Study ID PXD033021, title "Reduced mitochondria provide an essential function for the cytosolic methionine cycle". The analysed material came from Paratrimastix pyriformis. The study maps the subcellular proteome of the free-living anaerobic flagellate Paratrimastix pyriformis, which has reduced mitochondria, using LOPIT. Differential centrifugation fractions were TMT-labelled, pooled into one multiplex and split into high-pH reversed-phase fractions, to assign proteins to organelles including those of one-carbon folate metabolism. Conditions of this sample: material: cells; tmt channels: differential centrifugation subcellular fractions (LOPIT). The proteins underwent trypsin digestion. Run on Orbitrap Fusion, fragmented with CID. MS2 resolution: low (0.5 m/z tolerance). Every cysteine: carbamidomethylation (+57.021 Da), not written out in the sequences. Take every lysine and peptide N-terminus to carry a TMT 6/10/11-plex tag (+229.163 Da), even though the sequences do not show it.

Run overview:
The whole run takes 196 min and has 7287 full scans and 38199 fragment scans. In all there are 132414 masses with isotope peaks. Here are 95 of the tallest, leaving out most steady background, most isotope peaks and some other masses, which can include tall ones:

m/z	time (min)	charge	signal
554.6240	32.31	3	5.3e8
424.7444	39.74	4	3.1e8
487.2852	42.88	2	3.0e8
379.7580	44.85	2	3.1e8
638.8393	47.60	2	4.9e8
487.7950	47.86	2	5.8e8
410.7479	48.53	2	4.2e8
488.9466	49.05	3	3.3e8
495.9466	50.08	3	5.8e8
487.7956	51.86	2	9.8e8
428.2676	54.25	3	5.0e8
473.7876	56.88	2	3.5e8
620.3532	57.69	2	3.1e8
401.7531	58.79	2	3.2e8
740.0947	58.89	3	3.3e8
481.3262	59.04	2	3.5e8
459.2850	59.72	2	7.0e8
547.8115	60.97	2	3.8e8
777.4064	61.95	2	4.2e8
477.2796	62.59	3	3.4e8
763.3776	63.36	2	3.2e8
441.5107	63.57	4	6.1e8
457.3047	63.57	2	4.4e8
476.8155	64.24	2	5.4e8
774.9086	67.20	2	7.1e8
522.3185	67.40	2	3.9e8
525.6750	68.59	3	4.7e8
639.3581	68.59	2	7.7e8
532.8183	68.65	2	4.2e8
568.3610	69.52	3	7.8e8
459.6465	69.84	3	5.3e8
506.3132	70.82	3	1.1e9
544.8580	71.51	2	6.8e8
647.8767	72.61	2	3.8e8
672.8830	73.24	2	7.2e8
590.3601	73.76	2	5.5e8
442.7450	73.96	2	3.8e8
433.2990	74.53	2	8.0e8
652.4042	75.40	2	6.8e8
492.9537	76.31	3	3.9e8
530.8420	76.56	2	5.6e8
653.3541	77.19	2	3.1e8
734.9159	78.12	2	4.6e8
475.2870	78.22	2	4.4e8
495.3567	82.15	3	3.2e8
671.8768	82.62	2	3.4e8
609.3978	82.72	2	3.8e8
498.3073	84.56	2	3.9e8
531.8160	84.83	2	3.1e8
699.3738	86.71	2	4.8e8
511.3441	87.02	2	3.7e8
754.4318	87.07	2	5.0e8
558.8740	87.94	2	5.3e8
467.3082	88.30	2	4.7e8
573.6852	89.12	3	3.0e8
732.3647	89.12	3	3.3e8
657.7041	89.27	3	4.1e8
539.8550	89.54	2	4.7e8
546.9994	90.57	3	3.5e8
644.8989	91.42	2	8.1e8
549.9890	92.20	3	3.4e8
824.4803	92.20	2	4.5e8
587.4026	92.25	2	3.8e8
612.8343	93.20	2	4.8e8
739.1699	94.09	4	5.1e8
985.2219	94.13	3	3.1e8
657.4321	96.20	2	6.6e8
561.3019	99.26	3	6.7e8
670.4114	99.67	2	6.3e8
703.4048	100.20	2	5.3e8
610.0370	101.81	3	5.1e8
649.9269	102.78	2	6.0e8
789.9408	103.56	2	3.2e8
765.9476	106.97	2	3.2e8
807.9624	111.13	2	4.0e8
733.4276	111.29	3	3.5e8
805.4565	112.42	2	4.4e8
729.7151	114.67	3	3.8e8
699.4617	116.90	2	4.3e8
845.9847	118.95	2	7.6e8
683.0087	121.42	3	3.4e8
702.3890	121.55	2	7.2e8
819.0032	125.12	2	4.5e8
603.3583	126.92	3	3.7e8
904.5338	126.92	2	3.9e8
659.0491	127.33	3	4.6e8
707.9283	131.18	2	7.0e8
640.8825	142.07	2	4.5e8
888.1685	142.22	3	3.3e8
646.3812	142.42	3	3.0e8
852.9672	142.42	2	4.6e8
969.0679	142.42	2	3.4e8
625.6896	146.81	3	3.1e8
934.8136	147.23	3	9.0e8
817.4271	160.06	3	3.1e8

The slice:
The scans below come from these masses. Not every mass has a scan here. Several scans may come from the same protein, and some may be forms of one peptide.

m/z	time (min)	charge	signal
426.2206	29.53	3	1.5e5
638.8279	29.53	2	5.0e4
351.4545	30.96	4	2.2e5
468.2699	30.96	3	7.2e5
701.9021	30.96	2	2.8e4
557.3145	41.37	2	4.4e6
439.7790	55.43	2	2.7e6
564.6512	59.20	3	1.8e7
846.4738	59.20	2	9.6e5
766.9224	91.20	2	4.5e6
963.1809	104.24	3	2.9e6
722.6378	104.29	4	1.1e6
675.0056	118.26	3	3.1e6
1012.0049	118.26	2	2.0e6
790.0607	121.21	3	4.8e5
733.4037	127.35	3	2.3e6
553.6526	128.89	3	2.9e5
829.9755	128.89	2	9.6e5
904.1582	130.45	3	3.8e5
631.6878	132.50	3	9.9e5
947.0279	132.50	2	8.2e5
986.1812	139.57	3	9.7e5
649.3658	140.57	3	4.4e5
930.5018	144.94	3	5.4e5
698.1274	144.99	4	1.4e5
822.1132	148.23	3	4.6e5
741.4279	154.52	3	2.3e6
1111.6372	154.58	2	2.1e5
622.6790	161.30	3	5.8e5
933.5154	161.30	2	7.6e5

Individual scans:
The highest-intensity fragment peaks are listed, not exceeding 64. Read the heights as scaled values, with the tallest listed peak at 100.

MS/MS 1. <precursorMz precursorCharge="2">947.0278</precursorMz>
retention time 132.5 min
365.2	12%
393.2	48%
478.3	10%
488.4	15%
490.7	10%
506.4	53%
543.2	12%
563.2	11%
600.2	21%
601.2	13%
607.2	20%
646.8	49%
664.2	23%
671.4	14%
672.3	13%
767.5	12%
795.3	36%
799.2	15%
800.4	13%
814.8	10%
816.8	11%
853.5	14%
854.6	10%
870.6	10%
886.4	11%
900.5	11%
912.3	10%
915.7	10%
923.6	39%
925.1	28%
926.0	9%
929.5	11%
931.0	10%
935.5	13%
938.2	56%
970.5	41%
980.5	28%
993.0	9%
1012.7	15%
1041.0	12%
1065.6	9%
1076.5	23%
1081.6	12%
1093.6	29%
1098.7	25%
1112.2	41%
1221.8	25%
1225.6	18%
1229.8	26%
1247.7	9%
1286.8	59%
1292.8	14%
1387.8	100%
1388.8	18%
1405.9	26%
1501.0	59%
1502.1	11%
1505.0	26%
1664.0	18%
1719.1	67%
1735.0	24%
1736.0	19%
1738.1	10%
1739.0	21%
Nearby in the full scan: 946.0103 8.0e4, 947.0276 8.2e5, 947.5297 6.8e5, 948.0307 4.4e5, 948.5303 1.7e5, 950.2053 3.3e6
Peaks accounted for: 970.5 = y9; 1098.7 = y10; 1229.8 = y11; 1286.8 = y12; 1387.8 = y13; 1501.0 = y14; 393.2 = b1; 506.4 = b2; 664.2 = b4; 795.3 = b5; 923.6 = b6; 980.5 = b7; 1093.6 = b8; 1221.8 = b9; 1292.8 = b10; 1405.9 = b11; 1505.0 = b12; 1719.1 = b14; 365.2 = a1; 478.3 = a2; 767.5 = a5; 488.4 = y4 or b2-H2O; 938.2 = p-H2O^2; 1502.1 = y14 iso1
Peptide candidates:
* YITGMQGLQALVVDR | high, 99%
From: Uncharacterized protein (PAPYR_9025, A0ABQ8U9E8)

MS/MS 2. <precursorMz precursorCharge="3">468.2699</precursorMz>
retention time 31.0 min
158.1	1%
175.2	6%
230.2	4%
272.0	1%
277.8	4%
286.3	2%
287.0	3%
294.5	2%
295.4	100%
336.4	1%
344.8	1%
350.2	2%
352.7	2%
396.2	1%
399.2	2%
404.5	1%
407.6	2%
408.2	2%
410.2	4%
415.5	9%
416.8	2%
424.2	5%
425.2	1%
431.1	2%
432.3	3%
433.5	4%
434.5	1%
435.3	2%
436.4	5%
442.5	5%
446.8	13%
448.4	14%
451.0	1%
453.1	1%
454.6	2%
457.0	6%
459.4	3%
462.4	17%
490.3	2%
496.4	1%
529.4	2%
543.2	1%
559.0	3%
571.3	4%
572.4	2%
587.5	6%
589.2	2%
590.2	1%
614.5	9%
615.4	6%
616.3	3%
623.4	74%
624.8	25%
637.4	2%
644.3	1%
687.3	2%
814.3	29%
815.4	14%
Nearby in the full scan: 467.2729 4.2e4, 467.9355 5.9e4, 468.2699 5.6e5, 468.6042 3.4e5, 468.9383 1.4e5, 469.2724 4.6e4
Peaks accounted for: 175.2 = y1; 589.2 = y3; 295.4 = y3^2; 352.7 = y4^2; 490.3 = y6^2; 559.0 = y7^2; 287.0 = b1; 424.2 = b2; 571.3 = b3; 350.2 = b4^2; 814.3 = b5; 436.4 = b6^2; 614.5 = b7^2; 462.4 = p-H2O^3; 425.2 = b2 iso1; 572.4 = b3 iso1; 815.4 = b5 iso1
Peptide candidates:
* GHFQDGKR | high, 99%
From: Radial spoke head 1 (PAPYR_1318, A0ABQ8UUT9)

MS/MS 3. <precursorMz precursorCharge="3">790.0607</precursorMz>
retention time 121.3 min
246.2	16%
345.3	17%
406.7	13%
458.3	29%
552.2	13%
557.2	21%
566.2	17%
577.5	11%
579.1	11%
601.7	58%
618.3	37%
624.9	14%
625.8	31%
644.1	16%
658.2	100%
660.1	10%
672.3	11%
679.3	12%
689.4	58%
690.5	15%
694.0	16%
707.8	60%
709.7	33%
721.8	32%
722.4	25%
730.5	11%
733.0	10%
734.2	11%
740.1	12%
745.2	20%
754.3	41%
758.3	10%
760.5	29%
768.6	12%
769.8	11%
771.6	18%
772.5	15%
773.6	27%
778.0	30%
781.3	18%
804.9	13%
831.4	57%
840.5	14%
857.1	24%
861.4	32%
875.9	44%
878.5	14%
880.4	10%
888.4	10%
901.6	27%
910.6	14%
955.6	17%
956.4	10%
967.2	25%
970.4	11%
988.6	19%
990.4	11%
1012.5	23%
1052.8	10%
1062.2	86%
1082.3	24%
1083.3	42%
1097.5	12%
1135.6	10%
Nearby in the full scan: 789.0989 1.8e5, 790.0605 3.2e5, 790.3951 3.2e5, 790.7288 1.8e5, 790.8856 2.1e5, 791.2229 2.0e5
Peaks accounted for: 246.2 = y2; 618.3 = y5; 689.4 = y6; 760.5 = y7; 861.4 = y8; 990.4 = y9; 734.2 = y13^2; 773.6 = b5; 901.6 = b7; 988.6 = b8; 1135.6 = b9; 625.8 = b10^2; 754.3 = b12^2; 804.9 = b13^2; 875.9 = b15^2; 1062.2 = b18^2; 1097.5 = b19^2; 831.4 = b14-H2O^2; 345.3 = y3 or b1; 458.3 = y4 or b2; 672.3 = b4 or y6-NH3; 956.4 = y18^2 or b16^2; 1012.5 = y19^2 or b17^2; 690.5 = y6 iso1
Peptide candidates:
* DLVDTGASFDQETAACLVAR | high, 99%
From: Protein transport protein SEC23 (PAPYR_9636, A0ABQ8UF08)

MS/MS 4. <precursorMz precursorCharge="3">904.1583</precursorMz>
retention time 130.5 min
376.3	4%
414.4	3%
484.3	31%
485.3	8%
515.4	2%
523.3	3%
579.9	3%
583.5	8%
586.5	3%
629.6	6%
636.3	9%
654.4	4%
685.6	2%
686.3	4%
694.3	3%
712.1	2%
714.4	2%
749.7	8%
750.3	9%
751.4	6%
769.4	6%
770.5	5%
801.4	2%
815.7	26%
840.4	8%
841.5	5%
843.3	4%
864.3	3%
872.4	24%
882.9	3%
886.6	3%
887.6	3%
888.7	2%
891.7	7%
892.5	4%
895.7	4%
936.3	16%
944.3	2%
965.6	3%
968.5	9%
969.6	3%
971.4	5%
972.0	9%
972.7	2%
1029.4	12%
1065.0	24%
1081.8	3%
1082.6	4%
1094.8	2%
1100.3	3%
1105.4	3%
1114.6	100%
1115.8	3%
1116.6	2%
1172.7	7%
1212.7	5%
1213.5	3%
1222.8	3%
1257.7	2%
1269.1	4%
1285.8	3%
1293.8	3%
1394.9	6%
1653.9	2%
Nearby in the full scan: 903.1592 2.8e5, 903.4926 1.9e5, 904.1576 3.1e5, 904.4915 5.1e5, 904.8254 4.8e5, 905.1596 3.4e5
Peaks accounted for: 484.3 = y4; 583.5 = y5; 654.4 = y6; 769.4 = y7; 840.4 = y8; 968.5 = y9; 1081.8 = y10; 1212.7 = y11; 579.9 = b8^2; 1257.7 = b9; 629.6 = b9^2; 750.3 = b11^2; 815.7 = b12^2; 872.4 = b13^2; 936.3 = b14^2; 972.0 = b15^2; 1029.4 = b16^2; 1065.0 = b17^2; 1114.6 = b18^2; 636.3 = y6-H2O; 485.3 = y4 iso1; 841.5 = y8 iso1; 969.6 = y9 iso1
Peptide candidates:
* THQVGNEYVLQMIQADAVPVLR | high, 99%
From: Importin subunit alpha-1a (PAPYR_4576, A0ABQ8UM33)

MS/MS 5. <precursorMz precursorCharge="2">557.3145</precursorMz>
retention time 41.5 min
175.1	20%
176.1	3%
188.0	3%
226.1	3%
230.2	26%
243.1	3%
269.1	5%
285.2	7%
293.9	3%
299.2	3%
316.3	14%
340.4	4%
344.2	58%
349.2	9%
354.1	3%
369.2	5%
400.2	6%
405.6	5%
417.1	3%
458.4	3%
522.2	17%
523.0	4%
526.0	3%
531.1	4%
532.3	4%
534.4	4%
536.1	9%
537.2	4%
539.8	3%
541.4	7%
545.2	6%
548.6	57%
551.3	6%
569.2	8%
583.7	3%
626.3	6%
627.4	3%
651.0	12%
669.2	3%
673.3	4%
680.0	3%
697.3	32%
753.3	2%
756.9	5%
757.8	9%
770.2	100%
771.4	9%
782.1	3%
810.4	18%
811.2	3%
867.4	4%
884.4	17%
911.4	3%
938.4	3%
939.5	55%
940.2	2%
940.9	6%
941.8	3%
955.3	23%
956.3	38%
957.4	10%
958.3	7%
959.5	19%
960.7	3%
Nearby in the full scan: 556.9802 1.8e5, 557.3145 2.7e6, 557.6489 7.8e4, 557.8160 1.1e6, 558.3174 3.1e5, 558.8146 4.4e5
Peaks accounted for: 175.1 = y1; 417.1 = y3; 545.2 = y4; 673.3 = y5; 770.2 = y6; 344.2 = b1; 569.2 = b3; 697.3 = b4; 810.4 = b5; 939.5 = b6; 400.2 = y3-NH3; 753.3 = y6-NH3; 551.3 = b3-H2O; 316.3 = a1; 548.6 = p-H2O^2; 771.4 = y6 iso1; 811.2 = b5 iso1
Peptide candidates:
* NPQQLER | high, 99%
From: Phospholipase D3 (PAPYR_9771, A0ABQ8U7I6)

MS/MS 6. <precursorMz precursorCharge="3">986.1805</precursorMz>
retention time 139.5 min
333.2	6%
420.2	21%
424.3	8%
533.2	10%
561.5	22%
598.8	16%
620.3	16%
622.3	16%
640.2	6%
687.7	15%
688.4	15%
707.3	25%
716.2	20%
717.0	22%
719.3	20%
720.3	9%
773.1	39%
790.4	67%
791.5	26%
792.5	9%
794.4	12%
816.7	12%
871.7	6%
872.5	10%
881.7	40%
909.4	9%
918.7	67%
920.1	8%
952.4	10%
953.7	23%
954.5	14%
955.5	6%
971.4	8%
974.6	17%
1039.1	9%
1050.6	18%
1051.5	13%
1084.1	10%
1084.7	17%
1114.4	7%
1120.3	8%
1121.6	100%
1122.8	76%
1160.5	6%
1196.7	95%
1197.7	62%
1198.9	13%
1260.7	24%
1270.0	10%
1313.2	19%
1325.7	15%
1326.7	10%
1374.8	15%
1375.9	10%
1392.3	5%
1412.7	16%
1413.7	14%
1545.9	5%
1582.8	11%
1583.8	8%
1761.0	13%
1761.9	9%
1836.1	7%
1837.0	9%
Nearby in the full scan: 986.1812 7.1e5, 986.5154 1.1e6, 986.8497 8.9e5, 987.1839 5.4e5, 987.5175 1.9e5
Peaks accounted for: 333.2 = y3; 420.2 = y4; 533.2 = y5; 794.4 = y8; 952.4 = y10; 1196.7 = y12; 598.8 = y12^2; 1325.7 = y13; 1412.7 = y14; 1582.8 = y16; 1836.1 = y19; 918.7 = y19^2; 1084.1 = y22^2; 719.3 = b5; 790.4 = b6; 1050.6 = b8; 1121.6 = b9; 561.5 = b9^2; 1374.8 = b12; 773.1 = b14^2; 816.7 = b15^2; 1761.0 = b16; 909.4 = y19-H2O^2; 620.3 = y6 or b4; 707.3 = y7 or y14^2; 720.3 = b5 iso1; 791.5 = b6 iso1; 1051.5 = b8 iso1; 1122.8 = b9 iso1; 1197.7 = y12 iso1; 1326.7 = y13 iso1; 1375.9 = b12 iso1; 1583.8 = y16 iso1; 1761.9 = b16 iso1; 1837.0 = y19 iso1
Peptide candidates:
* GFVSVAPYAPGVGLSEPFASSSSLSSAR | high, 99%
From: Uncharacterized protein (PAPYR_9025, A0ABQ8U9E8)

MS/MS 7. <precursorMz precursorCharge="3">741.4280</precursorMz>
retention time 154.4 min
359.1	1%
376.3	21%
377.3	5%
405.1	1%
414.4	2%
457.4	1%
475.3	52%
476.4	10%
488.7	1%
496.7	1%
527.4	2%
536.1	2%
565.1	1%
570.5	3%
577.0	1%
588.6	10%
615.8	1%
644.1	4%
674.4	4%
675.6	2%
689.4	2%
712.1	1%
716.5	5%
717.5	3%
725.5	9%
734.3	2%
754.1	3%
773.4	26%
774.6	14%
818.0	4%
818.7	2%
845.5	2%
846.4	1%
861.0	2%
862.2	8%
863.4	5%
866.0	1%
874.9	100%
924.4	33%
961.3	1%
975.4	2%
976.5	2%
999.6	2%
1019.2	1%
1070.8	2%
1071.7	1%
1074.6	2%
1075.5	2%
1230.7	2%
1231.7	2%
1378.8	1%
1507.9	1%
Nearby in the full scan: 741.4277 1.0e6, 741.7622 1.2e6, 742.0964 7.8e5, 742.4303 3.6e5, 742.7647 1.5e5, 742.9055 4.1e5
Peaks accounted for: 376.3 = y1; 475.3 = y2; 588.6 = y3; 716.5 = y4; 845.5 = y5; 725.5 = y10^2; 414.4 = b2; 527.4 = b3; 674.4 = b4; 773.4 = b5; 999.6 = b7; 1070.8 = b8; 754.1 = b11^2; 818.0 = b12^2; 874.9 = b13^2; 924.4 = b14^2; 570.5 = y3-H2O; 377.3 = y1 iso1; 476.4 = y2 iso1; 675.6 = b4 iso1; 717.5 = y4 iso1; 774.6 = b5 iso1; 846.4 = y5 iso1; 1071.7 = b8 iso1
Peptide candidates:
* AILFVPEACFEQIVK | high, 99%
From: Dynamin-related protein (PAPYR_10702, A0ABQ8U805)

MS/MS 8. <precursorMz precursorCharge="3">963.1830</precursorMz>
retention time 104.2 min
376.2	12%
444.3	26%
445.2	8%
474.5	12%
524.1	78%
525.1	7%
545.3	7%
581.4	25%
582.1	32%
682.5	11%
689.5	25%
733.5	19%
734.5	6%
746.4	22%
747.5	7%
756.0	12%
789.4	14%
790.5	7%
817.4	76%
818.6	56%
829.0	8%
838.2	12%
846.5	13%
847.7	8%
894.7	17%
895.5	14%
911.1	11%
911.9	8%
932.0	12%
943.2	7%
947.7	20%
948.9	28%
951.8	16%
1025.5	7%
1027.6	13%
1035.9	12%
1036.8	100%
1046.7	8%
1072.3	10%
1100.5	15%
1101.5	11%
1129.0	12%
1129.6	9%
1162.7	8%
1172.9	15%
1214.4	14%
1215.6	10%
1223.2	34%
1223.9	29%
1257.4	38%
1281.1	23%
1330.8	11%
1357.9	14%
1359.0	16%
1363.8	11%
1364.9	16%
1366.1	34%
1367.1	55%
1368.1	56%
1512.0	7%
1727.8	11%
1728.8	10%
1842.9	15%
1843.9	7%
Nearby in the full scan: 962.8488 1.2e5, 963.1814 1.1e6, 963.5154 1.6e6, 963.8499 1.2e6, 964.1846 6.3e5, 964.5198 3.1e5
Peaks accounted for: 376.2 = y1; 733.5 = y2; 846.5 = y3; 947.7 = y4; 474.5 = y4^2; 1046.7 = y5; 524.1 = y5^2; 581.4 = y6^2; 1363.8 = y8; 682.5 = y8^2; 756.0 = y9^2; 894.7 = y11^2; 1035.9 = y14^2; 1129.0 = y17^2; 444.3 = b2; 545.3 = b3; 746.4 = b6; 817.4 = b7; 1100.5 = b10; 689.5 = b12^2 or b5; 445.2 = b2 iso1; 734.5 = y2 iso1; 747.5 = b6 iso1; 847.7 = y3 iso1; 1101.5 = b10 iso1
Peptide candidates:
* VDTSGGAPGENYFSDDVTLKK | high, 99%
From: Protein transport protein SEC23 (PAPYR_9636, A0ABQ8UF08)

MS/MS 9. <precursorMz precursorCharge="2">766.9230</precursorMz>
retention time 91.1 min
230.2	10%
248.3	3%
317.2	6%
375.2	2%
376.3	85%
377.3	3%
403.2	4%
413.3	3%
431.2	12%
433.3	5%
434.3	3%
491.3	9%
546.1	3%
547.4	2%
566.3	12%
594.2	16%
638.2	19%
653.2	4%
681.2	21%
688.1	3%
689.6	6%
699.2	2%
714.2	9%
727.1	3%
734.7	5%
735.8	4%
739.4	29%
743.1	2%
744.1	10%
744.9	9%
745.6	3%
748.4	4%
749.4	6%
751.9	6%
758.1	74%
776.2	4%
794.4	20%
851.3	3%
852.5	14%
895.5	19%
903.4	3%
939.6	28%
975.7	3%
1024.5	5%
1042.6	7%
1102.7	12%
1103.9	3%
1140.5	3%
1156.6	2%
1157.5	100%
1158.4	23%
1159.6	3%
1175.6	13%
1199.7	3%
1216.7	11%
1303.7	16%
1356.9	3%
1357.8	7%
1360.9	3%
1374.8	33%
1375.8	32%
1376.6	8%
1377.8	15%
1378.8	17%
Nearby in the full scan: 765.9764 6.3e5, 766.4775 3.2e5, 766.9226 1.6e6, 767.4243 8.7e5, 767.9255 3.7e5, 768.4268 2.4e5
Peaks accounted for: 376.3 = y1; 491.3 = y2; 638.2 = y3; 739.4 = y4; 852.5 = y5; 939.6 = y6; 1102.7 = y7; 1216.7 = y8; 317.2 = b1; 431.2 = b2; 594.2 = b3; 681.2 = b4; 794.4 = b5; 895.5 = b6; 1042.6 = b7; 1157.5 = b8; 1199.7 = y8-NH3; 413.3 = b2-H2O; 1024.5 = b7-H2O; 1140.5 = b8-NH3; 403.2 = a2; 566.3 = a3; 758.1 = p-H2O^2; 377.3 = y1 iso1; 1158.4 = b8 iso1
Peptide candidates:
* SNYSLTFDK | high, 99%
From: Mercury methyltransferase HgcAB (PAPYR_7512, A0ABQ8UI74)

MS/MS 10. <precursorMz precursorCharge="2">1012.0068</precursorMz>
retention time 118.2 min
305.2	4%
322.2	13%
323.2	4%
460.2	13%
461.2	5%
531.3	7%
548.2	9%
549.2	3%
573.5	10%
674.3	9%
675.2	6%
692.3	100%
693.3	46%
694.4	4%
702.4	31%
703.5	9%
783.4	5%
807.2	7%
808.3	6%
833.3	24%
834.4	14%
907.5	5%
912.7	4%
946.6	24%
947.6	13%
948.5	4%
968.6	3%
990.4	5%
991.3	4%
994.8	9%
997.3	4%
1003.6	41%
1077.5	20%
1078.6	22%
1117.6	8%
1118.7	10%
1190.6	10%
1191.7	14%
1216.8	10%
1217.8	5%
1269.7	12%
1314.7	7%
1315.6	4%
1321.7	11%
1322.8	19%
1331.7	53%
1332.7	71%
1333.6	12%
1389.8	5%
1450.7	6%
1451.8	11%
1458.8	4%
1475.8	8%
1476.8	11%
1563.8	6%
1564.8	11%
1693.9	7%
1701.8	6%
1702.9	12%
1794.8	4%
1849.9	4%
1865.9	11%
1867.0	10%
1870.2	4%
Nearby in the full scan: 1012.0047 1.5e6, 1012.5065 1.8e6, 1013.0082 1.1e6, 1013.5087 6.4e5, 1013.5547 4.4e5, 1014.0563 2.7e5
Peaks accounted for: 322.2 = y2; 548.2 = y4; 692.3 = y6; 1077.5 = y10; 1190.6 = y11; 1321.7 = y12; 1450.7 = y13; 1563.8 = y14; 460.2 = b2; 573.5 = b3; 702.4 = b4; 833.3 = b5; 946.6 = b6; 1117.6 = b8; 1216.8 = b9; 1331.7 = b10; 1475.8 = b12; 1701.8 = b14; 305.2 = y2-NH3; 531.3 = y4-NH3; 1314.7 = b10-NH3; 1458.8 = b12-NH3; 674.3 = y6-H2O or a4; 461.2 = b2 iso1; 549.2 = y4 iso1; 693.3 = y6 iso1; 703.5 = b4 iso1; 834.4 = b5 iso1; 947.6 = b6 iso1; 1217.8 = b9 iso1; 1315.6 = b10-NH3 iso1
Peptide candidates:
* TELEMLGNVDGSPEFR | high, 99%
From: Phospholipase D3 (PAPYR_9771, A0ABQ8U7I6)

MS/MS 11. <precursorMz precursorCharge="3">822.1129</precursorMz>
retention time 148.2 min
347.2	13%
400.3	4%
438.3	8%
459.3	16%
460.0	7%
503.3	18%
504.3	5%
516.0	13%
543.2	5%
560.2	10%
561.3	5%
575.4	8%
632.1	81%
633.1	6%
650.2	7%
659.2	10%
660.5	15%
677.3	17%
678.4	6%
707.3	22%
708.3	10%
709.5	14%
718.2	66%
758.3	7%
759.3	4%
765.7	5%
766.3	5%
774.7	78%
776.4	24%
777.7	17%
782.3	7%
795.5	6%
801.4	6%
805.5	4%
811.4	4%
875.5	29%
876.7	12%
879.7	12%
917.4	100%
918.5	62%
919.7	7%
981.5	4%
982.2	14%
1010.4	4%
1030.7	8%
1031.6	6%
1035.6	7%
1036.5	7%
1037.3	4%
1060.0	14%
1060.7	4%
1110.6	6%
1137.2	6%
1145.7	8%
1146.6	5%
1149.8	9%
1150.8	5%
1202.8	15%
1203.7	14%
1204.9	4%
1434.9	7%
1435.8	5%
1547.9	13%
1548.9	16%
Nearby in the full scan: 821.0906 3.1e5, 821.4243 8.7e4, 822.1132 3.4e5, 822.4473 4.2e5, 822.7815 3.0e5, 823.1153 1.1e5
Peaks accounted for: 347.2 = y3; 503.3 = y5; 650.2 = y6; 707.3 = y7; 917.4 = y9; 459.3 = y9^2; 1030.7 = y10; 516.0 = y10^2; 1202.8 = y12; 795.5 = y15^2; 677.3 = b4; 776.4 = b5; 875.5 = b6; 438.3 = b6^2; 1035.6 = b7; 1149.8 = b8; 632.1 = b9^2; 660.5 = b10^2; 1434.9 = b11; 718.2 = b11^2; 1547.9 = b12; 774.7 = b12^2; 879.7 = b14^2; 981.5 = b16^2; 1060.0 = b18^2; 560.2 = b3-H2O; 765.7 = b12-H2O^2; 1145.7 = y11 or b20^2; 678.4 = b4 iso1; 708.3 = y7 iso1; 876.7 = b6 iso1; 918.5 = y9 iso1; 1031.6 = y10 iso1; 1150.8 = b8 iso1; 1435.8 = b11 iso1; 1548.9 = b12 iso1
Peptide candidates:
* YQGVVVCNLGDLPLGFGVTAR | high, 99%
From: 60S ribosome subunit biogenesis protein NIP7 homolog (PAPYR_4302, A0ABQ8UL82)

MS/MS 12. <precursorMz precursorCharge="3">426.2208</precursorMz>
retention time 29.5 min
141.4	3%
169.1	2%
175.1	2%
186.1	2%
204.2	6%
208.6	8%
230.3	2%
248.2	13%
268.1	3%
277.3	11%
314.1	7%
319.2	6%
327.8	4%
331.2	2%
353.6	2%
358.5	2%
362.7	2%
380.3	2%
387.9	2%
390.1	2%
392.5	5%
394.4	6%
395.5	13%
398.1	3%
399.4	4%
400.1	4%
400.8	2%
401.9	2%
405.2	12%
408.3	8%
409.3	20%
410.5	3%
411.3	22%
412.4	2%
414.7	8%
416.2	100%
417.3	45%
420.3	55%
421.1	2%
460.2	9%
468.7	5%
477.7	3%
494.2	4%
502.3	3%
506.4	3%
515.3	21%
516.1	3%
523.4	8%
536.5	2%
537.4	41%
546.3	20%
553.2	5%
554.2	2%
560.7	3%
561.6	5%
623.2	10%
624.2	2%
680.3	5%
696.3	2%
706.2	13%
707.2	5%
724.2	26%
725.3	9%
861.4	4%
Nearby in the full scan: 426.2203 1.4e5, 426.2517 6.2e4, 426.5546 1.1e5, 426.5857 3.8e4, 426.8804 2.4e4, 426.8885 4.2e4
Peaks accounted for: 319.2 = y3; 416.2 = y4; 208.6 = y4^2; 553.2 = y5; 277.3 = y5^2; 327.8 = y6^2; 409.3 = y7^2; 331.2 = b1; 460.2 = b2; 623.2 = b3; 861.4 = b5; 523.4 = b7^2; 398.1 = y4-H2O; 706.2 = b4-H2O; 420.3 = p-H2O^3; 554.2 = y5 iso1; 624.2 = b3 iso1; 707.2 = b4-H2O iso1
Peptide candidates:
* TEYTHPSGR | high, 99%
From: Protein transport protein SEC23 (PAPYR_9636, A0ABQ8UF08)

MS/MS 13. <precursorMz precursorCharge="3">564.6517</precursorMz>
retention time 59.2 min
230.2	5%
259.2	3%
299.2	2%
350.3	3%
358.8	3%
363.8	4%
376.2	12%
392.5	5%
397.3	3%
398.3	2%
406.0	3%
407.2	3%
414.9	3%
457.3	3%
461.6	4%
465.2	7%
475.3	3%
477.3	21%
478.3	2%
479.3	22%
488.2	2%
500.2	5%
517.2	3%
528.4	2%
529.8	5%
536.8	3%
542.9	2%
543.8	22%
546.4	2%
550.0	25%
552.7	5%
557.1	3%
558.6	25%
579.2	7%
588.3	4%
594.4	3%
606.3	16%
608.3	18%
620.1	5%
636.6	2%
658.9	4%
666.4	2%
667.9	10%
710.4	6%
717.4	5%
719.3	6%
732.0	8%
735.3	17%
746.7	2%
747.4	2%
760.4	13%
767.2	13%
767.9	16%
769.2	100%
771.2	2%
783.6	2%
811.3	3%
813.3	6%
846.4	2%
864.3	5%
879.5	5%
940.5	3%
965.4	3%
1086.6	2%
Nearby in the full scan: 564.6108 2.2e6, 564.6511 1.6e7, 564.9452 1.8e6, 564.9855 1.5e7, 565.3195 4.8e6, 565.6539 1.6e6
Peaks accounted for: 376.2 = y1; 477.3 = y2; 606.3 = y3; 735.3 = y4; 864.3 = y5; 965.4 = y6; 666.4 = y9^2; 517.2 = b2; 259.2 = b2^2; 479.3 = b6^2; 1086.6 = b7; 543.8 = b7^2; 608.3 = b8^2; 658.9 = b9^2; 717.4 = y4-H2O; 846.4 = y5-H2O; 500.2 = b2-NH3; 710.4 = b4-NH3; 940.5 = b6-NH3; 558.6 = p-H2O^3; 478.3 = y2 iso1
Peptide candidates:
* MRPLTEEETK | high, 99%
From: 60S ribosome subunit biogenesis protein NIP7 homolog (PAPYR_4302, A0ABQ8UL82)

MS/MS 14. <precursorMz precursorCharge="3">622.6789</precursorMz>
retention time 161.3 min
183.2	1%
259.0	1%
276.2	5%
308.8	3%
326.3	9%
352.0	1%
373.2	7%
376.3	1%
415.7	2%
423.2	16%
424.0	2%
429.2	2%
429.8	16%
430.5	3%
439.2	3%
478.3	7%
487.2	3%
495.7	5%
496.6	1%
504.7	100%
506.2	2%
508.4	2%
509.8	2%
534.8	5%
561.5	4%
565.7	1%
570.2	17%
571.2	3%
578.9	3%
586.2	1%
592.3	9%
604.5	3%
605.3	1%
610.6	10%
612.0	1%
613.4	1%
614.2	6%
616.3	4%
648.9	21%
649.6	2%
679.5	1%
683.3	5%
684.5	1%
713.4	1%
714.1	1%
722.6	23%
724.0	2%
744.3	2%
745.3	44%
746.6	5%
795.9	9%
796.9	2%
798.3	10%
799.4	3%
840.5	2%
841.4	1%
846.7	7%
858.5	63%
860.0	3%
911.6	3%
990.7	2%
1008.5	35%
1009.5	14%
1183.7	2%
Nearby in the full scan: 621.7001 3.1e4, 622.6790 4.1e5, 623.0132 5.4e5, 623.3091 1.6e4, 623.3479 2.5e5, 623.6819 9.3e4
Peaks accounted for: 276.2 = y2; 423.2 = y3; 570.2 = y4; 683.3 = y5; 798.3 = y6; 911.6 = y7; 1008.5 = y8; 504.7 = y8^2; 561.5 = y9^2; 487.2 = b3; 616.3 = b4; 745.3 = b5; 858.5 = b6; 429.8 = b6^2; 478.3 = b7^2; 534.8 = b8^2; 592.3 = b9^2; 648.9 = b10^2; 722.6 = b11^2; 795.9 = b12^2; 495.7 = y8-H2O^2; 424.0 = y3 iso1; 571.2 = y4 iso1; 684.5 = y5 iso1; 799.4 = y6 iso1; 1009.5 = y8 iso1
Peptide candidates:
* ASVEELPLDLFFTR | high, 99%
From: Uncharacterized protein (PAPYR_9025, A0ABQ8U9E8)

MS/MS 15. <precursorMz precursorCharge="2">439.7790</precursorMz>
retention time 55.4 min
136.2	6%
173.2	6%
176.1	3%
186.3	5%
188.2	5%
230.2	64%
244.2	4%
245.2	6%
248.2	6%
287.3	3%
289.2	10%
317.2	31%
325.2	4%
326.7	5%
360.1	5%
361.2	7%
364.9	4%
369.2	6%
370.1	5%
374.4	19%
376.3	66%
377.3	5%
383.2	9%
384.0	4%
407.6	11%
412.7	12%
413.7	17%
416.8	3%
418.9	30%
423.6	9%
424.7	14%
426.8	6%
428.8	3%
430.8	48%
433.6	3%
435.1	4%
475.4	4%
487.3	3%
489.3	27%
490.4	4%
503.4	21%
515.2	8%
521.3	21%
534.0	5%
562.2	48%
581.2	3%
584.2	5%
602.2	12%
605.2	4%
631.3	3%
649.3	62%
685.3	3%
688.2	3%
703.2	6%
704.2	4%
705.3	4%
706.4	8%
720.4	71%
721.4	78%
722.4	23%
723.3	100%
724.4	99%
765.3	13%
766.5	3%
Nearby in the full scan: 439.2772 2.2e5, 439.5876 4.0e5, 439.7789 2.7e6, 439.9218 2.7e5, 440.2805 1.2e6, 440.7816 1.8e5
Peaks accounted for: no assignments
Peptide candidates: not identified

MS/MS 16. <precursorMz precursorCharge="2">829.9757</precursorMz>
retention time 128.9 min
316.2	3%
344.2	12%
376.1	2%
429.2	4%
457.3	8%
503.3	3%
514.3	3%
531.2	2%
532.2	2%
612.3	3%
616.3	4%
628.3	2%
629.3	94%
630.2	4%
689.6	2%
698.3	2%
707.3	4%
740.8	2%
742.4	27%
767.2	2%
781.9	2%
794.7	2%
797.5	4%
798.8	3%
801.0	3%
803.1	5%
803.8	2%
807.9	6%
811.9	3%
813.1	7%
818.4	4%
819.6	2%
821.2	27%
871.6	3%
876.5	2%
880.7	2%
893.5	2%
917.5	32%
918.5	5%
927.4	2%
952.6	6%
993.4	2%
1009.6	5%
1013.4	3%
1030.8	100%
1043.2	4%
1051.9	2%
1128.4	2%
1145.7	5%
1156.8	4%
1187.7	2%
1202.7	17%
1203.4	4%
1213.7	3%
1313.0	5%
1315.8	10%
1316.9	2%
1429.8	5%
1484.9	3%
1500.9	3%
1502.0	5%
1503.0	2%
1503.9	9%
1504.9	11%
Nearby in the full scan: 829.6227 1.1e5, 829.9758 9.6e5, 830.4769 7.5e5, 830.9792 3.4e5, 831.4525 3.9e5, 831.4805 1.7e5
Relative to scan 11, this peptide measures about 805.38 Da lighter. Recurring here: that scan's y5, y7, y9, y10 and y12. Shifted by that mass: scan 11's b8 to 344.2 (b1 here), b11 to 629.3 (b4 here), b12 to 742.4 (b5 here).
Peaks accounted for: 503.3 = y5; 707.3 = y7; 917.5 = y9; 1030.8 = y10; 1145.7 = y11; 1202.7 = y12; 1315.8 = y13; 344.2 = b1; 457.3 = b2; 514.3 = b3; 629.3 = b4; 742.4 = b5; 952.6 = b7; 1009.6 = b8; 1156.8 = b9; 1213.7 = b10; 1484.9 = b13; 689.6 = y7-H2O; 612.3 = b4-NH3; 316.2 = a1; 821.2 = p-H2O^2; 630.2 = b4 iso1; 918.5 = y9 iso1; 1316.9 = y13 iso1
Peptide candidates:
* NLGDLPLGFGVTAR | high, 99%
From: 60S ribosome subunit biogenesis protein NIP7 homolog (PAPYR_4302, A0ABQ8UL82)

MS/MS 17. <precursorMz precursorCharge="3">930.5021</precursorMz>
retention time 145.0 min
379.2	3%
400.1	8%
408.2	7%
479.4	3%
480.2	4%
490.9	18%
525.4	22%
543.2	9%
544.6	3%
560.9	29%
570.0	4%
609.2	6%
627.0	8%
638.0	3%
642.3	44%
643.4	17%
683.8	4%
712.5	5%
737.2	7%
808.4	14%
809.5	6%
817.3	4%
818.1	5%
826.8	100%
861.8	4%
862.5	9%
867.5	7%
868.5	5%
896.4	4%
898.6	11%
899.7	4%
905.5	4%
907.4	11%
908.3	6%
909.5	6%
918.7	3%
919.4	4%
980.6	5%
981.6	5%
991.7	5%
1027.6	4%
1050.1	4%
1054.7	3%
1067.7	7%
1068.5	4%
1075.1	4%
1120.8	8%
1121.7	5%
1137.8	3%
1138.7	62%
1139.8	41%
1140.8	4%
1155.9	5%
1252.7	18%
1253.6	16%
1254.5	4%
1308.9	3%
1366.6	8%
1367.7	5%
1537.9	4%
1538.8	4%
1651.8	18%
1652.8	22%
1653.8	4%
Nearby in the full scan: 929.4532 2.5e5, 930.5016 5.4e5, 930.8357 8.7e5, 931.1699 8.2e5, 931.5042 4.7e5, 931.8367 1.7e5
Peaks accounted for: 379.2 = y3; 480.2 = y4; 609.2 = y5; 737.2 = y6; 808.4 = y7; 907.4 = y8; 1054.7 = y9; 1252.7 = y11; 627.0 = y11^2; 1366.6 = y12; 683.8 = y12^2; 1651.8 = y15; 826.8 = y15^2; 861.8 = y16^2; 905.5 = y17^2; 543.2 = b3; 642.3 = b4; 867.5 = b6; 980.6 = b7; 490.9 = b7^2; 1067.7 = b8; 1138.7 = b9; 712.5 = b12^2; 1537.9 = b13; 991.7 = b17^2; 525.4 = b3-H2O; 643.4 = b4 iso1; 809.5 = y7 iso1; 908.3 = y8 iso1; 1068.5 = b8 iso1; 1139.8 = b9 iso1; 1253.6 = y11 iso1; 1367.7 = y12 iso1; 1538.8 = b13 iso1; 1652.8 = y15 iso1
Peptide candidates:
* TVIVPQLSAPGMNPTFVAQETGFR | high, 99%
From: Mercury methyltransferase HgcAB (PAPYR_7512, A0ABQ8UI74)

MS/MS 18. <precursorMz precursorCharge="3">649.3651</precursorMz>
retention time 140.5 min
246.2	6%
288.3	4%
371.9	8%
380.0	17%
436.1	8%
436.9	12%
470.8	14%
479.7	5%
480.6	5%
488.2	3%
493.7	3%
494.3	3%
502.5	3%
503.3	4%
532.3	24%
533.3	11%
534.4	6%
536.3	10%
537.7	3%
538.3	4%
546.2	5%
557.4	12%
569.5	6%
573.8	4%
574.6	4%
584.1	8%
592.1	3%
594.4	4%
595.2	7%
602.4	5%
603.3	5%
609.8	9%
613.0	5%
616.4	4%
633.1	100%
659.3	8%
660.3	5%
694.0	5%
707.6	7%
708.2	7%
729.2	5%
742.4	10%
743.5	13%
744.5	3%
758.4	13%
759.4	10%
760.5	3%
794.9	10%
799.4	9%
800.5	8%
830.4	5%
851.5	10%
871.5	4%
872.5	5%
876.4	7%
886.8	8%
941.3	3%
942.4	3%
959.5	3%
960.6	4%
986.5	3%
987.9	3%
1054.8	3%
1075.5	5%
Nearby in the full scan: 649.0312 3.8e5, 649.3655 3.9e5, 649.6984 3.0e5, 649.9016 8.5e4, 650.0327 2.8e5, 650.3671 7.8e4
Peaks accounted for: 288.3 = y2; 532.3 = y4; 742.4 = y6; 799.4 = y7; 959.5 = y8; 594.4 = y10^2; 546.2 = b3; 659.3 = b4; 758.4 = b5; 871.5 = b6; 986.5 = b7; 493.7 = b7^2; 573.8 = b8^2; 602.4 = b9^2; 942.4 = y8-NH3; 533.3 = y4 iso1; 660.3 = b4 iso1
Peptide candidates:
* STQLVLDCGPLPFLR as its M+1 isotope | high, 99%
From: Importin subunit alpha-1a (PAPYR_4576, A0ABQ8UM33)

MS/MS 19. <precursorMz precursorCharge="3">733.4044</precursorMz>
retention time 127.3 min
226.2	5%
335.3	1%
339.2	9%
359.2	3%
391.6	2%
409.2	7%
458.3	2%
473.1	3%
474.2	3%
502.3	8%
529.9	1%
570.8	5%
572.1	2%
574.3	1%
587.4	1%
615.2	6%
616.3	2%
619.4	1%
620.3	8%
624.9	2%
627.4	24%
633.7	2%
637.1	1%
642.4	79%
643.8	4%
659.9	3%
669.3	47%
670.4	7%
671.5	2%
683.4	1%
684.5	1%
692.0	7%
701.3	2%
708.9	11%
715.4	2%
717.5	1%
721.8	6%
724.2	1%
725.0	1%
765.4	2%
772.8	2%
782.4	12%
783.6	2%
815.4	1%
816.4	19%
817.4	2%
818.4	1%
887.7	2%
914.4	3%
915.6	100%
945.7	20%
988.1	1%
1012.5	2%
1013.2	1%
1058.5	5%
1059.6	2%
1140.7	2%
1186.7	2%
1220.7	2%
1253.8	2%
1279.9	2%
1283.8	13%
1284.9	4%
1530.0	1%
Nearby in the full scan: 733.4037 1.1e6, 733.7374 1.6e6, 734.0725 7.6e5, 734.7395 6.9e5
Peaks accounted for: 409.2 = y3; 669.3 = y5; 782.4 = y6; 945.7 = y7; 1058.5 = y8; 1283.8 = y10; 642.4 = y10^2; 692.0 = y11^2; 359.2 = b1; 620.3 = b3; 816.4 = b5; 915.6 = b6; 1140.7 = b8; 570.8 = b8^2; 627.4 = b9^2; 708.9 = b10^2; 670.4 = y5 iso1; 817.4 = b5 iso1; 1059.6 = y8 iso1; 1284.9 = y10 iso1
Peptide candidates:
* ENFPVVPQLYLPYPHR | high, 99%
From: ATP-grasp domain-containing protein (PAPYR_3956, A0ABQ8UL09)

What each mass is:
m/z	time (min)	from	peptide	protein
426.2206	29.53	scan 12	TEYTHPSGR	Protein transport protein SEC23 (A0ABQ8UF08)
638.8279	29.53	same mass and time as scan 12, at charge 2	TEYTHPSGR	Protein transport protein SEC23 (A0ABQ8UF08)
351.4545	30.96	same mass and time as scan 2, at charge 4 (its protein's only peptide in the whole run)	GHFQDGKR	Radial spoke head 1 (A0ABQ8UUT9) (rests on one peptide)
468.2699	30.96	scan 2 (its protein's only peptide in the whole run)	GHFQDGKR	Radial spoke head 1 (A0ABQ8UUT9) (rests on one peptide)
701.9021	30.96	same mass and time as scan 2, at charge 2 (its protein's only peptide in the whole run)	GHFQDGKR	Radial spoke head 1 (A0ABQ8UUT9) (rests on one peptide)
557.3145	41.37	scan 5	NPQQLER	Phospholipase D3 (A0ABQ8U7I6)
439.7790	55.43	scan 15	unknown	-
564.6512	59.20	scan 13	MRPLTEEETK	60S ribosome subunit biogenesis protein NIP7 homolog (A0ABQ8UL82)
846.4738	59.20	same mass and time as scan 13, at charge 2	MRPLTEEETK	60S ribosome subunit biogenesis protein NIP7 homolog (A0ABQ8UL82)
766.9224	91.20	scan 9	SNYSLTFDK	Mercury methyltransferase HgcAB (A0ABQ8UI74)
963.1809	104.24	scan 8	VDTSGGAPGENYFSDDVTLKK	Protein transport protein SEC23 (A0ABQ8UF08)
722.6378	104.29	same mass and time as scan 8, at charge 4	VDTSGGAPGENYFSDDVTLKK	Protein transport protein SEC23 (A0ABQ8UF08)
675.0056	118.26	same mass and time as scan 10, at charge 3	TELEMLGNVDGSPEFR	Phospholipase D3 (A0ABQ8U7I6)
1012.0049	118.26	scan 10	TELEMLGNVDGSPEFR	Phospholipase D3 (A0ABQ8U7I6)
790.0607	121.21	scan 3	DLVDTGASFDQETAACLVAR	Protein transport protein SEC23 (A0ABQ8UF08)
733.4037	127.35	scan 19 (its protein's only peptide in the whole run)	ENFPVVPQLYLPYPHR	ATP-grasp domain-containing protein (A0ABQ8UL09) (rests on one peptide)
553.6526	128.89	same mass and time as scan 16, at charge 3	NLGDLPLGFGVTAR	60S ribosome subunit biogenesis protein NIP7 homolog (A0ABQ8UL82)
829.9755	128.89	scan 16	NLGDLPLGFGVTAR	60S ribosome subunit biogenesis protein NIP7 homolog (A0ABQ8UL82)
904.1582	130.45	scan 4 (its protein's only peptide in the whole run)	THQVGNEYVLQMIQADAVPVLR	Importin subunit alpha-1a (A0ABQ8UM33) (rests on one peptide)
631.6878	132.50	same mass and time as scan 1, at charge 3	YITGMQGLQALVVDR	Uncharacterized protein (A0ABQ8U9E8)
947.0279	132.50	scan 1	YITGMQGLQALVVDR	Uncharacterized protein (A0ABQ8U9E8)
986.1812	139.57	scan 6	GFVSVAPYAPGVGLSEPFASSSSLSSAR	Uncharacterized protein (A0ABQ8U9E8)
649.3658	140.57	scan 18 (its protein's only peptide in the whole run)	STQLVLDCGPLPFLR as its M+1 isotope	Importin subunit alpha-1a (A0ABQ8UM33) (rests on one peptide)
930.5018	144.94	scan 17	TVIVPQLSAPGMNPTFVAQETGFR	Mercury methyltransferase HgcAB (A0ABQ8UI74)
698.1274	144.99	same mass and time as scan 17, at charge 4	TVIVPQLSAPGMNPTFVAQETGFR	Mercury methyltransferase HgcAB (A0ABQ8UI74)
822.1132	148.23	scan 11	YQGVVVCNLGDLPLGFGVTAR	60S ribosome subunit biogenesis protein NIP7 homolog (A0ABQ8UL82)
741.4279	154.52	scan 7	AILFVPEACFEQIVK	Dynamin-related protein (A0ABQ8U805)
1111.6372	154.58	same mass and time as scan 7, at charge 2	AILFVPEACFEQIVK	Dynamin-related protein (A0ABQ8U805)
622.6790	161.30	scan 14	ASVEELPLDLFFTR	Uncharacterized protein (A0ABQ8U9E8)
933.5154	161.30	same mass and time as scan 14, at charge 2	ASVEELPLDLFFTR	Uncharacterized protein (A0ABQ8U9E8)

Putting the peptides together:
- Scans 1, 6 and 14: 3 peptides of Uncharacterized protein (PAPYR_9025, A0ABQ8U9E8). These scans cover residues 127-154, 214-228 and 274-287 of its 604 residues.
- Scans 3, 8 and 12: 3 peptides of Protein transport protein SEC23 (PAPYR_9636, A0ABQ8UF08). These scans cover residues 415-423, 441-460 and 664-684 of its 697 residues.
- Scans 4 and 18: 2 peptides of Importin subunit alpha-1a (PAPYR_4576, A0ABQ8UM33). These scans cover residues 304-318 and 437-458 of its 539 residues.
- Scans 5 and 10: 2 peptides of Phospholipase D3 (PAPYR_9771, A0ABQ8U7I6). These scans cover residues 570-585 and 643-649 of its 778 residues.
- Scans 9 and 17: 2 peptides of Mercury methyltransferase HgcAB (PAPYR_7512, A0ABQ8UI74). These scans cover residues 68-76 and 129-152 of its 432 residues.
- Scans 11, 13 and 16: 3 peptides of 60S ribosome subunit biogenesis protein NIP7 homolog (PAPYR_4302, A0ABQ8UL82). These scans cover residues 1-10 and 128-148 of its 180 residues.